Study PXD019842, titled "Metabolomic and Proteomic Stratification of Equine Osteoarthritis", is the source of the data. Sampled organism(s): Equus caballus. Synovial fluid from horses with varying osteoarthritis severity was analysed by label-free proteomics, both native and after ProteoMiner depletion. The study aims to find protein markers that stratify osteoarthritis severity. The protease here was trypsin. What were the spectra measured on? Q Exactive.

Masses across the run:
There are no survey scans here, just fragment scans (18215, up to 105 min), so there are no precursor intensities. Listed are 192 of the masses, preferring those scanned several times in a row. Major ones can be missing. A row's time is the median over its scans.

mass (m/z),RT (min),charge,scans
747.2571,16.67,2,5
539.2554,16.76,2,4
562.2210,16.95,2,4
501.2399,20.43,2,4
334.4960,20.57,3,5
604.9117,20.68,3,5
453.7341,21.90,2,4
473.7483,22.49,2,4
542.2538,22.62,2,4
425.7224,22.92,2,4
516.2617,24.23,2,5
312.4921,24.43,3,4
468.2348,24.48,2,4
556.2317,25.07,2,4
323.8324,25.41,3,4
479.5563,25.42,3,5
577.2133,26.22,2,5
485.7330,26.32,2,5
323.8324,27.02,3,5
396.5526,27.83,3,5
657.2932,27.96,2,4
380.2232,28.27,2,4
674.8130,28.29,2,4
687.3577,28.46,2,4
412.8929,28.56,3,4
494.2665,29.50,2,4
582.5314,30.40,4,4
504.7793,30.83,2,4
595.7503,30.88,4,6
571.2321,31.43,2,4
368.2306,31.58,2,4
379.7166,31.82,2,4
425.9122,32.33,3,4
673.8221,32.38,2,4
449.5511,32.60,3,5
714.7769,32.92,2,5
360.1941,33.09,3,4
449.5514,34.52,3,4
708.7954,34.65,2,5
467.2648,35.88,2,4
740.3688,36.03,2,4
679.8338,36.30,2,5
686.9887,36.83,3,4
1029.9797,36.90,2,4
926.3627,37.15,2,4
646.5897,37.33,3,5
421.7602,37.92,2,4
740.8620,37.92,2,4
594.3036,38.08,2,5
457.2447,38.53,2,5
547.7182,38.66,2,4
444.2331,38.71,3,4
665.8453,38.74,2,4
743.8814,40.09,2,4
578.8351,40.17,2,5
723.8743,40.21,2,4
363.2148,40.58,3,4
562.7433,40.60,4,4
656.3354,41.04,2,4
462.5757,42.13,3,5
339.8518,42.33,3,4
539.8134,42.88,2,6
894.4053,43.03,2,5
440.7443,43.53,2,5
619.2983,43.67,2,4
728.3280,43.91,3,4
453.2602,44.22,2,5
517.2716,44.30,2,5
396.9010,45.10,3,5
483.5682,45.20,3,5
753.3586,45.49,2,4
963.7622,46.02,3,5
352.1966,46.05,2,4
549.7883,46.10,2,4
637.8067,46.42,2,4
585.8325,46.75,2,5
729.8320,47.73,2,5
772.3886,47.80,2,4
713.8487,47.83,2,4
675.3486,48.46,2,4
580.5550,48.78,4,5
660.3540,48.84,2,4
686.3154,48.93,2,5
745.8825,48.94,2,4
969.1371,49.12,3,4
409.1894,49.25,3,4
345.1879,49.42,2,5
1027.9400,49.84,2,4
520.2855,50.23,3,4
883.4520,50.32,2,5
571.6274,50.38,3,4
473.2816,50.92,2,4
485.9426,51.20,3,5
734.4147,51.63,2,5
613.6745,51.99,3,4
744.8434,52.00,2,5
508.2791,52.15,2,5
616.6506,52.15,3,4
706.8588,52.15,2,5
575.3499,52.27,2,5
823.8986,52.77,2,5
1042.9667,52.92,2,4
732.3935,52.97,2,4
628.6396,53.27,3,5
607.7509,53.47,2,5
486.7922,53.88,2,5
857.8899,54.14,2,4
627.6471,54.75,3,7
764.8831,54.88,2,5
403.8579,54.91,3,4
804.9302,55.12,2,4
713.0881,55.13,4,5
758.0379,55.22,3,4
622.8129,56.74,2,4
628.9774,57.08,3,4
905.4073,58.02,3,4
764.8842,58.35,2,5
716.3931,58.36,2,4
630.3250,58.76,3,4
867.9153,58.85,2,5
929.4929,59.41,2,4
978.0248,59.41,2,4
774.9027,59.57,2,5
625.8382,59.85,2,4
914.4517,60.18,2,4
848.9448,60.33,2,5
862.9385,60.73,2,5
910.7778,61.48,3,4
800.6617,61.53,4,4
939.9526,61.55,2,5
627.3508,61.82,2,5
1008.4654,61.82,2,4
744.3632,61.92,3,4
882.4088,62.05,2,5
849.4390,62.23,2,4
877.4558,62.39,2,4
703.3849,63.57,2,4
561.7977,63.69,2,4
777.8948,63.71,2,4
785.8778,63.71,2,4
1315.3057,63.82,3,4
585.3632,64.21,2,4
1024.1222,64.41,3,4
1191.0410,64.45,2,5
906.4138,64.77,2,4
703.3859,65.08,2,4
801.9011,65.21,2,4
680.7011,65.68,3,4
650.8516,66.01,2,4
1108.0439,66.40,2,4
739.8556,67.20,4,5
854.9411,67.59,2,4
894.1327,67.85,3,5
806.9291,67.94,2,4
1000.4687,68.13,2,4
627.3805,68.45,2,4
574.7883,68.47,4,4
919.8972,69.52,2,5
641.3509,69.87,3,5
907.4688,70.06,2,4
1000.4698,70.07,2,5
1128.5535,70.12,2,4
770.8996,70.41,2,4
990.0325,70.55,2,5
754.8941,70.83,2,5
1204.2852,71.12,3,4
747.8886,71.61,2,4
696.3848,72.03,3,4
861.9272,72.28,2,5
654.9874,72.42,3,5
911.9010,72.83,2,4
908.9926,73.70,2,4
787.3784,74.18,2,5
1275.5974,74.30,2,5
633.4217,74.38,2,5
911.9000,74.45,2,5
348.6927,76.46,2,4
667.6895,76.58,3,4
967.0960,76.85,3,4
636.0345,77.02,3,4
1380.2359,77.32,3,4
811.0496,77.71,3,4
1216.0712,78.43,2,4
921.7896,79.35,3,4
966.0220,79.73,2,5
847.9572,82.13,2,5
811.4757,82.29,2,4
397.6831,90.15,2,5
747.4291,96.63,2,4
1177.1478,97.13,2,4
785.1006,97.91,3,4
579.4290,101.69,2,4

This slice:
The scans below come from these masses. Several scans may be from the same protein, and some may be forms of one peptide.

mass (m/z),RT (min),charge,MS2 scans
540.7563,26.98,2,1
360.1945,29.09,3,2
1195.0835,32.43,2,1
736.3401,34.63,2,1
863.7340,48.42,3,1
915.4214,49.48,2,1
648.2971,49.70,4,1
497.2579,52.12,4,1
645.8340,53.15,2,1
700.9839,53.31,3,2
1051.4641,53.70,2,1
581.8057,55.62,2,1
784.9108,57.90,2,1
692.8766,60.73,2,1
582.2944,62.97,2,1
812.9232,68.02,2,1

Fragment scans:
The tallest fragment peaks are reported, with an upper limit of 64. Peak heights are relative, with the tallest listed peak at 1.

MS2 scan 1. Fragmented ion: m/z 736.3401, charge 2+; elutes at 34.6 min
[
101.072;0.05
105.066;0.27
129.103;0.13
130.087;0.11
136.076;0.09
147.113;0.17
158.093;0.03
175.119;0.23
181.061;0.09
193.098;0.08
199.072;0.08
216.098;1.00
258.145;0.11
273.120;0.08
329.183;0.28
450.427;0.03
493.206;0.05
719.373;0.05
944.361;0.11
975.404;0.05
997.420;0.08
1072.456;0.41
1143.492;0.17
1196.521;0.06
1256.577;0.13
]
Shortlist:
#1 SQLAPYAEDAQEK + a sodium ion in place of a proton (+21.982 Da) (site open), 90%
From: Apolipoprotein A-IV (APOA4, A0A5F5PEE6)
Assigned peaks:
216.098  b2
1072.456  y9
329.183  b3
1143.492  y10
147.113  y1
129.103  y1-H2O
1256.577  y11
258.145  y2-H2O
130.087  y1-NH3
136.076  Imm-Y
199.072  b2-NH3
997.420  b9
1196.521  b11
975.404  y8
101.072  Imm-Q

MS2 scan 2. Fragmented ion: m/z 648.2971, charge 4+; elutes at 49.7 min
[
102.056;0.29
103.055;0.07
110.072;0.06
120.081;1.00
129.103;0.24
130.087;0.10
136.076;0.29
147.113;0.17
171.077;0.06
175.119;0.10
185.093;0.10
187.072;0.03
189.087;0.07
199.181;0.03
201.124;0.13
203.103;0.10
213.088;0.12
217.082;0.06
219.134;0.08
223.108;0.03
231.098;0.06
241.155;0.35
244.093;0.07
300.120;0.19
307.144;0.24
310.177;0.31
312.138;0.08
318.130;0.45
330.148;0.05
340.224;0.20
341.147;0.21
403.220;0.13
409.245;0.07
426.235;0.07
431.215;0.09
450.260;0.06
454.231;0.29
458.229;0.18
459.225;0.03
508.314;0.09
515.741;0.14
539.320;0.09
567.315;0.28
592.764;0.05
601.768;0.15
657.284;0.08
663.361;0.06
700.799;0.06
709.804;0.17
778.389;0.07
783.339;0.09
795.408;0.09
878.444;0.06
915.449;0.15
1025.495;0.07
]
Shortlist:
#1 LPDQLPMTEFSEGDN(deam)HDRTVC(cam)K, 99%
From: Clusterin (CLU, Q29482)
Assigned peaks:
120.081  Imm-F
454.231  b4
102.056  Imm-E
567.315  b5
307.144  y2
129.103  y1-H2O
341.147  int(PDQ)
458.229  y7++
147.113  y1
709.804  y12++
601.768  y10++
915.449  y7
515.741  y8++
201.124  int(TV)
213.088  int(PD)
203.103  int(TE-CO)
185.093  int(PD-CO)
130.087  y1-NH3
795.408  b7
539.320  a5
783.339  y13++
312.138  int(PMT-H2O)
657.284  y11-H2O++
1025.495  b9
244.093  int(DQ)
778.389  y6
189.087  int(SE-CO)
426.235  a4
663.361  y5
878.444  b8-H2O
217.082  int(SE)
231.098  int(TE)
110.072  Imm-H
700.799  y12-H2O++
592.764  y10-H2O++
330.148  int(PMT)
187.072  int(EG)

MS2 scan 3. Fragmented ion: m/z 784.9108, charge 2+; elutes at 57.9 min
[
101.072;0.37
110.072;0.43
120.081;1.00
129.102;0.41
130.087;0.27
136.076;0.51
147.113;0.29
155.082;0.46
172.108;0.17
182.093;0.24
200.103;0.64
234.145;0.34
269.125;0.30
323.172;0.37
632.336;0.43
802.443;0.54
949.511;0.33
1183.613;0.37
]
Shortlist:
#1 QASVFSFGLGAQAASK, 90%
From: Collagen alpha-3(VI) chain (COL6A3, A0A5F5PTP6)
Assigned peaks:
120.081  Imm-F
200.103  b2
802.443  y9
632.336  y7
129.102  y1-H2O
1183.613  y12
101.072  a1
234.145  y2
949.511  y10
269.125  b3-H2O
147.113  y1
130.087  y1-NH3
182.093  b2-H2O
172.108  a2

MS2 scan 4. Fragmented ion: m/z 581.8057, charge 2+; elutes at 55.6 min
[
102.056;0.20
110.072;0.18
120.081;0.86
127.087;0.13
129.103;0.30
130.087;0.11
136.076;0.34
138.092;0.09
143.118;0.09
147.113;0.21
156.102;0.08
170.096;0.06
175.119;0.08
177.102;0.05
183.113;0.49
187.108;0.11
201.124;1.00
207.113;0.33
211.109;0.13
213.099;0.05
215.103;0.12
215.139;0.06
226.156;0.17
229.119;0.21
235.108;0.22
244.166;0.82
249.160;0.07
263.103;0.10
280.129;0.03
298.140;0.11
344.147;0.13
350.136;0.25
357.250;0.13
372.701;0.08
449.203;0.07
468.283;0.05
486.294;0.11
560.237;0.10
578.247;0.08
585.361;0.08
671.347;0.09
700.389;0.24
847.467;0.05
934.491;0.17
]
Shortlist:
#1 EVSFDVELPK, 99%
From: Inter-alpha-trypsin inhibitor heavy chain H3 (ITIH3, F7AE68)
Assigned peaks:
201.124  a2
120.081  Imm-F
244.166  y2
207.113  int(SF-CO)
129.103  y1-H2O
350.136  int(SFD)
700.389  y6
235.108  int(SF)
229.119  b2
147.113  y1
102.056  a1
226.156  y2-H2O
934.491  y8
211.109  b2-H2O
357.250  y3
344.147  int(DVE)
215.103  int(DV)
187.108  int(VS)
298.140  b3-H2O
130.087  y1-NH3
486.294  y4
263.103  int(FD)
560.237  b5-H2O
585.361  y5
578.247  b5
449.203  int(VSFD)
468.283  y4-H2O

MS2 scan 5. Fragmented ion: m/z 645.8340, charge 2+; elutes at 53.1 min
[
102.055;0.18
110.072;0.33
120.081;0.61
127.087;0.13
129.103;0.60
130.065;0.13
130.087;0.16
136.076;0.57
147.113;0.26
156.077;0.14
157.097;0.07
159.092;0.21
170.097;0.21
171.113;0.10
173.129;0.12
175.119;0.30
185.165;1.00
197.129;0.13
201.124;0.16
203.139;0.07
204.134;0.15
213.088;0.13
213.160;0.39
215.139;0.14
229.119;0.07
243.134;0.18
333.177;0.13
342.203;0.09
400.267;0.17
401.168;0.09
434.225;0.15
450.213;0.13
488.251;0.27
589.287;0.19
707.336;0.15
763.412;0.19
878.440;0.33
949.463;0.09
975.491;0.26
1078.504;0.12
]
Shortlist:
#1 VIELESWTEGK, 99%
From: Ethylmalonyl-CoA decarboxylase (ECHDC1, A0A3Q2ICQ1)
Assigned peaks:
185.165  a2
129.103  y1-H2O
213.160  b2
147.113  y1
159.092  Imm-W
102.055  Imm-E
130.087  y1-NH3
204.134  y2
707.336  y6
434.225  y4
333.177  y3
1078.504  y9
949.463  y8
342.203  b3

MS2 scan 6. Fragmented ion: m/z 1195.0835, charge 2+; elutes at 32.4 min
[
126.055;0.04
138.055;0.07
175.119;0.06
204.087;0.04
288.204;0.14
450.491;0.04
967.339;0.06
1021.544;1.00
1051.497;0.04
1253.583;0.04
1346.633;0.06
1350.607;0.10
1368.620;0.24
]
Shortlist:
#1 TKSIFNSAMQEMEVYVENIR, 60%
From: Zinc finger MYND-type containing 8 (ZMYND8, F6VCW8), if the peptide is right
Assigned peaks:
1021.544  y8
1368.620  b12
288.204  y2
1350.607  b12-H2O
175.119  y1
1051.497  b18++

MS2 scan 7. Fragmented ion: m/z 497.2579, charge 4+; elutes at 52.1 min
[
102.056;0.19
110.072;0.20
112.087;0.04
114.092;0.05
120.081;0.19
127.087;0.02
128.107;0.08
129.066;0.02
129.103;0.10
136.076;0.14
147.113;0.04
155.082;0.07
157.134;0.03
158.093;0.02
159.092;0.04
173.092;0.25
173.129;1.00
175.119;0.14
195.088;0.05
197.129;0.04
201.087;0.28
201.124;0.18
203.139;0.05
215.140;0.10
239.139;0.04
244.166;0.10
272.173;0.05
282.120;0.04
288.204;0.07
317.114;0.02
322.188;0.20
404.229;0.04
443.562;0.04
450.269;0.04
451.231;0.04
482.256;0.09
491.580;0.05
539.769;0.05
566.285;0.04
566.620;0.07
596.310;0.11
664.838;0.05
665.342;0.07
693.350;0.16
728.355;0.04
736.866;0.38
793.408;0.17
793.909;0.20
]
Shortlist:
#1 SLAELSGHLDRQVEEFR, 99%
From: Apolipoprotein A-IV (APOA4, A0A5F5PEE6)
Assigned peaks:
173.129  a2
736.866  y12++
201.087  int(AE)
173.092  int(AE-CO)
110.072  Imm-H
322.188  y2
793.909  y13++ iso1
102.056  Imm-E
120.081  Imm-F
201.124  b2
793.408  y13++
693.350  y11++
175.119  y1
596.310  y9++
244.166  a3
482.256  y7++
665.342  y10++ iso1
539.769  y8++
664.838  y10++
195.088  int(GH)
491.580  y12+++
451.231  y3
112.087  Imm-R-NH3
728.355  y12-NH3++
443.562  y10+++
282.120  int(SGH)
158.093  y1-NH3

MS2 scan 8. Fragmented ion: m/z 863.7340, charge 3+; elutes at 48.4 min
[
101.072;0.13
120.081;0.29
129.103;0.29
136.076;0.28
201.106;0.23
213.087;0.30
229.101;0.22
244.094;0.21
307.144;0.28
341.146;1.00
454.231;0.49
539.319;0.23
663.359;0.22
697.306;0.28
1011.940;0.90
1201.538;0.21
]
Against scan 2, this peptide measures about 0.98 Da lighter. Recurring here: that scan's b4, y2 and y5.
Shortlist:
#1 LPDQLPMTEFSEGDNHDRTVC(cam)K, 60%
From: Clusterin (CLU, Q29482), if the peptide is right
Assigned peaks:
341.146  int(PDQ)
1011.940  y17++
454.231  b4
213.087  int(PD)
129.103  y1-H2O
120.081  Imm-F
307.144  y2
201.106  int(PM-CO)
663.359  y5
229.101  int(PM)
1201.538  y10
244.094  int(DQ)
101.072  Imm-Q

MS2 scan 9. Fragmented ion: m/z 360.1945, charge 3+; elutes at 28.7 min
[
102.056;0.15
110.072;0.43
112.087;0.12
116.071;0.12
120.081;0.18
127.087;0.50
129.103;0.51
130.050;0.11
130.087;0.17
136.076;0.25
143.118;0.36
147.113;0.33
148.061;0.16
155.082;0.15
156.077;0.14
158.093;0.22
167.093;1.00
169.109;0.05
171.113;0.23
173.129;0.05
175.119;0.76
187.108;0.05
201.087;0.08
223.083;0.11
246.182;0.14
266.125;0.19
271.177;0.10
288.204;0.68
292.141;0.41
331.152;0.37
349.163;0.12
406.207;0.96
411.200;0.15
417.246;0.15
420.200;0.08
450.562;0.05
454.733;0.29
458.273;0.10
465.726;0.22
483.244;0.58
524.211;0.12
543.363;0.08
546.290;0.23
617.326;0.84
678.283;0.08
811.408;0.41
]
Shortlist:
#1 LGPH(cam)AEELR, 90%
From: Apolipoprotein A-IV (APOA4, A0A5F5PEE6)
Assigned peaks:
406.207  y6++
617.326  y5
175.119  y1
288.204  y2
483.244  y8++
127.087  int(GP-CO)
110.072  Imm-H
811.408  y6
292.141  int(PH(cam))
143.118  a2
454.733  y7++
171.113  b2
546.290  y4
158.093  y1-NH3
266.125  int(H(cam)A)
417.246  y3
155.082  int(GP)
102.056  Imm-E
112.087  Imm-R-NH3
349.163  int(GPH(cam))
524.211  int(H(cam)AEE)
271.177  y2-NH3
201.087  int(AE)
420.200  int(GPH(cam)A)

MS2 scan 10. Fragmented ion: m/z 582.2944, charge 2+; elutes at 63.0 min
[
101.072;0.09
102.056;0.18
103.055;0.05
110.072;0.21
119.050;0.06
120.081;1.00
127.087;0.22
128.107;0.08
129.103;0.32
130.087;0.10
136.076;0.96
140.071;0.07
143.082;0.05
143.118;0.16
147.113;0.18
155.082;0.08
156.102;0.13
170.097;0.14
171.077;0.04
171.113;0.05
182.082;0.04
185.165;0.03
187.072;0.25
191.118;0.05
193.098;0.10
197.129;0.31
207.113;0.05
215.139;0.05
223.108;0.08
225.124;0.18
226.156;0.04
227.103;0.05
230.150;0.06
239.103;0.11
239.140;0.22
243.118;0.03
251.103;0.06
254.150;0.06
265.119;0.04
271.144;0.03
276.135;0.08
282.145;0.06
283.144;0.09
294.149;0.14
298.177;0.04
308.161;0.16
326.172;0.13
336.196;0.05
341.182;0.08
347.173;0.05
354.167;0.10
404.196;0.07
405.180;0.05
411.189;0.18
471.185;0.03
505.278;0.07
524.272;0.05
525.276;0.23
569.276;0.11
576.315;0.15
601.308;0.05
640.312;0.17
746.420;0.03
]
Shortlist:
#1 (pyro)-QLEGLAFQM(ox)K, 99%
From: Apolipoprotein A-IV (APOA4, A0A5F5PEE6)
Assigned peaks:
120.081  Imm-F
129.103  y1-H2O
197.129  a2
147.113  y1
411.189  b4
225.124  b2
102.056  Imm-E
640.312  y5
576.315  y5-CH4SO
294.149  y2
326.172  a3
569.276  y4
354.167  b3
130.087  y1-NH3
101.072  Imm-Q
505.278  y4-CH4SO
404.196  y3-H2O
230.150  y2-CH4SO
207.113  b2-H2O
524.272  b5
347.173  int(AFQ)
405.180  y3-NH3
746.420  y7-CH4SO

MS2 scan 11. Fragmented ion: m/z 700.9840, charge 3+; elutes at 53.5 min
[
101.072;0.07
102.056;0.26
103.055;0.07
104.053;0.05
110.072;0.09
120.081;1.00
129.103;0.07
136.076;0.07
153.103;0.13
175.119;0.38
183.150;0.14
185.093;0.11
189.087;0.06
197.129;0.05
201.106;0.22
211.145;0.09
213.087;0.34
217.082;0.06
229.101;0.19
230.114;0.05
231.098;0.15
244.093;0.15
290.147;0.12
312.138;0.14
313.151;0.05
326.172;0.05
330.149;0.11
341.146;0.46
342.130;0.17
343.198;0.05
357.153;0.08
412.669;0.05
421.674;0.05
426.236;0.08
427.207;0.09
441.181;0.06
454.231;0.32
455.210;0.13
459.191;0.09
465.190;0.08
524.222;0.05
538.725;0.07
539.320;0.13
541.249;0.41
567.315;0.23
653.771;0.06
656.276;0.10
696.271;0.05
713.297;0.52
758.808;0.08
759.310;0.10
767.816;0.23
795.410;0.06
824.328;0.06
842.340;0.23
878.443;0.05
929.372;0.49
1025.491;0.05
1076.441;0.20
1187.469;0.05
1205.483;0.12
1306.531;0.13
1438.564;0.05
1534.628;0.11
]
Against scan 2, the neutral mass is about 489.23 Da lighter. The peaks in common include that scan's b4, b5, b7 and b9. Moved by the same mass, divided by the ion's charge: scan 2's y10++ to 357.153 (y6++ here), y12++ to 465.190 (y8++ here), y13++ to 538.725 (y9++ here).
Shortlist:
#1 LPDQLPMTEFSEGDNHDR, 99%
From: Clusterin (CLU, Q29482)
Assigned peaks:
120.081  Imm-F
713.297  y6
929.372  y8
341.146  int(PDQ)
541.249  y4
175.119  y1
213.087  int(PD)
454.231  b4
102.056  Imm-E
842.340  y7
567.315  b5
767.816  y13++
201.106  int(PM-CO)
1076.441  y9
229.101  int(PM)
231.098  int(TE)
244.093  int(DQ)
183.150  a2
312.138  int(PMT-H2O)
1306.531  y11
539.320  a5
290.147  y2
1205.483  y10
1534.628  y13
185.093  int(PD-CO)
330.149  int(PMT)
656.276  y5
759.310  y13-NH3++
427.207  y3
459.191  int(PMTE)
211.145  b2
110.072  Imm-H
758.808  y13-H2O++
426.236  a4
465.190  y8++
357.153  y6++
101.072  Imm-Q
538.725  y9++
824.328  y7-H2O
217.082  int(SE)
653.771  y11++
795.410  b7
189.087  int(SE-CO)
104.053  Imm-M
412.669  y7-H2O++
1187.469  y10-H2O
524.222  y4-NH3
878.443  b8-H2O
421.674  y7++
696.271  y6-NH3
326.172  b3
1025.491  b9

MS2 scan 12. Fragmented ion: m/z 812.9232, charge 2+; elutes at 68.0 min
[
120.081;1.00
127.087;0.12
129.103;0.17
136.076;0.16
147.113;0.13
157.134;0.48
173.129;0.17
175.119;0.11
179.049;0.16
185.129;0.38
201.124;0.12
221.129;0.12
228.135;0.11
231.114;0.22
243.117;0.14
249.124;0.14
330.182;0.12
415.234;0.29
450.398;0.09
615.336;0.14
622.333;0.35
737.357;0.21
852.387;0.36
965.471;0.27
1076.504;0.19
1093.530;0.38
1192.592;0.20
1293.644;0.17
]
Shortlist:
#1 AIFTVQLDDYLNGR, 99%
From: Gelsolin (GSN, Q28372)
Assigned peaks:
120.081  Imm-F
157.134  a2
185.129  b2
1093.530  y9
852.387  y7
622.333  y5
415.234  b4-H2O
965.471  y8
231.114  int(FT-H2O)
737.357  y6
1192.592  y10
1076.504  y9-NH3
1293.644  y11
173.129  int(TV-CO)
136.076  Imm-Y
249.124  int(FT)
201.124  int(TV)
221.129  int(FT-CO)
228.135  int(VQ)
175.119  y1

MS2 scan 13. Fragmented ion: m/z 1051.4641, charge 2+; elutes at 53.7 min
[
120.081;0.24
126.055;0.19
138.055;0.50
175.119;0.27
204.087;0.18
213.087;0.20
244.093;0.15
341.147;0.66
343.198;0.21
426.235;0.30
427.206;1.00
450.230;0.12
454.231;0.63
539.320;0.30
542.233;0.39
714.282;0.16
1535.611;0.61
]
Against scan 11, this peptide measures about 0.98 Da heavier. Shared peaks include scan 11's b4, y1 and y3. Shifted by that mass: that scan's y4 to 542.233, y6 to 714.282, y13 to 1535.611.
Shortlist:
#1 LPDQLPMTEFSEGDN(deam)HDR, 90%
From: Clusterin (CLU, Q29482)
Assigned peaks:
427.206  y3
341.147  int(PDQ)
454.231  b4
1535.611  y13
542.233  y4
426.235  a4
175.119  y1
120.081  Imm-F
213.087  int(PD)
714.282  y6
244.093  int(DQ)

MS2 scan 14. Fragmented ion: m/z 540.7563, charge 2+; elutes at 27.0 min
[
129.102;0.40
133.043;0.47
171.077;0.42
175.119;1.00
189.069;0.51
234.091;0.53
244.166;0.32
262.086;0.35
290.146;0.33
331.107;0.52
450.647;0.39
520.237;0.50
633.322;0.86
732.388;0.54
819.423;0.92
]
Shortlist:
#1 C(cam)TSVITEDR, 99%
From: Acid ceramidase (LOC111770943, A0A3Q2HHA1)
Assigned peaks:
175.119  y1
819.423  y7
633.322  y5
732.388  y6
234.091  a2
331.107  b3-H2O
520.237  y4
133.043  a1
262.086  b2
290.146  y2

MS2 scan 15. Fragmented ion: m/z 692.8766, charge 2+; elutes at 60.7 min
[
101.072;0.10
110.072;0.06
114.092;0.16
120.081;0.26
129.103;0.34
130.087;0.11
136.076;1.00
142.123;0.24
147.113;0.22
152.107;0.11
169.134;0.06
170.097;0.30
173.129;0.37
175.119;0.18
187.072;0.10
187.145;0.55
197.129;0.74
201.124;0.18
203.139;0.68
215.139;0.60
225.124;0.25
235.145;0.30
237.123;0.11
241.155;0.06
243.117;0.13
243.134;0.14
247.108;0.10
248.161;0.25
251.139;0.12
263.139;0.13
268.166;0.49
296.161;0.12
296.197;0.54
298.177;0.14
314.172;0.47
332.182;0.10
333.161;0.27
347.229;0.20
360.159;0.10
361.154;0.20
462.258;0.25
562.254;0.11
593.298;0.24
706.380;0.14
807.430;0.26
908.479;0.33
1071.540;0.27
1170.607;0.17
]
Shortlist:
#1 LTVYTTLMDVTK, 99%
From: Acid ceramidase (LOC111770943, A0A3Q2HHA1)
Assigned peaks:
136.076  Imm-Y
197.129  b2-H2O
215.139  b2
187.145  a2
296.197  b3-H2O
173.129  int(TV-CO)
129.103  y1-H2O
908.479  y8
235.145  int(VY-CO)
1071.540  y9
807.430  y7
248.161  y2
462.258  y4
593.298  y5
147.113  y1
347.229  y3
201.124  int(TV)
1170.607  y10
706.380  y6
263.139  int(VY)
130.087  y1-NH3
360.159  int(LMD)

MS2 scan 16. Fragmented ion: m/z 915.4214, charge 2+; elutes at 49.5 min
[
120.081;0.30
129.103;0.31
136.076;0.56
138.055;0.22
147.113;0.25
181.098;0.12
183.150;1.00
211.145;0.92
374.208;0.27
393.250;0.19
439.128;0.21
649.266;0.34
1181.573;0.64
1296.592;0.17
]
Shortlist:
#1 PLYC(cam)DPESSETSAFVK, 90%
From: Carboxypeptidase (SCPEP1, F7ACF3)
Assigned peaks:
183.150  a2
211.145  b2
1181.573  y11
136.076  Imm-Y
649.266  b5
129.103  y1-H2O
120.081  Imm-F
374.208  b3
147.113  y1
439.128  int(YC(cam)D)
393.250  y3
1296.592  y12

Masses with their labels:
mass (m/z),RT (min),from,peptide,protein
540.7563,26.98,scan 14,C(cam)TSVITEDR,Acid ceramidase (A0A3Q2HHA1)
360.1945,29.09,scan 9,LGPH(cam)AEELR,APOA4
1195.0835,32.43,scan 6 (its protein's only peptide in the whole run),TKSIFNSAMQEMEVYVENIR (uncertain),"ZMYND8, if the peptide is right (rests on one peptide)"
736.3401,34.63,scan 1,SQLAPYAEDAQEK + a sodium ion in place of a proton (+21.982 Da) (site open),APOA4
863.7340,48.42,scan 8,LPDQLPMTEFSEGDNHDRTVC(cam)K (uncertain),"CLU, if the peptide is right"
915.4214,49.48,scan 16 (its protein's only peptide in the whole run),PLYC(cam)DPESSETSAFVK,SCPEP1 (rests on one peptide)
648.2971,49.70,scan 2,LPDQLPMTEFSEGDN(deam)HDRTVC(cam)K,CLU
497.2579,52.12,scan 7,SLAELSGHLDRQVEEFR,APOA4
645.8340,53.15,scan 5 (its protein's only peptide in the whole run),VIELESWTEGK,ECHDC1 (rests on one peptide)
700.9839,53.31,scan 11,LPDQLPMTEFSEGDNHDR,CLU
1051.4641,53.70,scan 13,LPDQLPMTEFSEGDN(deam)HDR,CLU
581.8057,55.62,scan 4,EVSFDVELPK,ITIH3
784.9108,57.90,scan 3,QASVFSFGLGAQAASK,COL6A3
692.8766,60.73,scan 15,LTVYTTLMDVTK,Acid ceramidase (A0A3Q2HHA1)
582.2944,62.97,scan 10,(pyro)-QLEGLAFQM(ox)K,APOA4
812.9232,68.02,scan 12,AIFTVQLDDYLNGR,GSN

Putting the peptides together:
- Scans 1, 7, 9 and 10: 4 peptides of Apolipoprotein A-IV (APOA4, A0A5F5PEE6). These scans cover residues 135-143, 221-233, 237-246 and 288-304 of its 381 residues.
- Scans 2, 11 and 13: 2 peptides of Clusterin (CLU, Q29482). These scans cover residues 265-286 of its 449 residues. Scan 8 may belong here too.
- Scans 14 and 15: 2 peptides of Acid ceramidase (LOC111770943, A0A3Q2HHA1). These scans cover residues 143-151 and 367-378 of its 398 residues.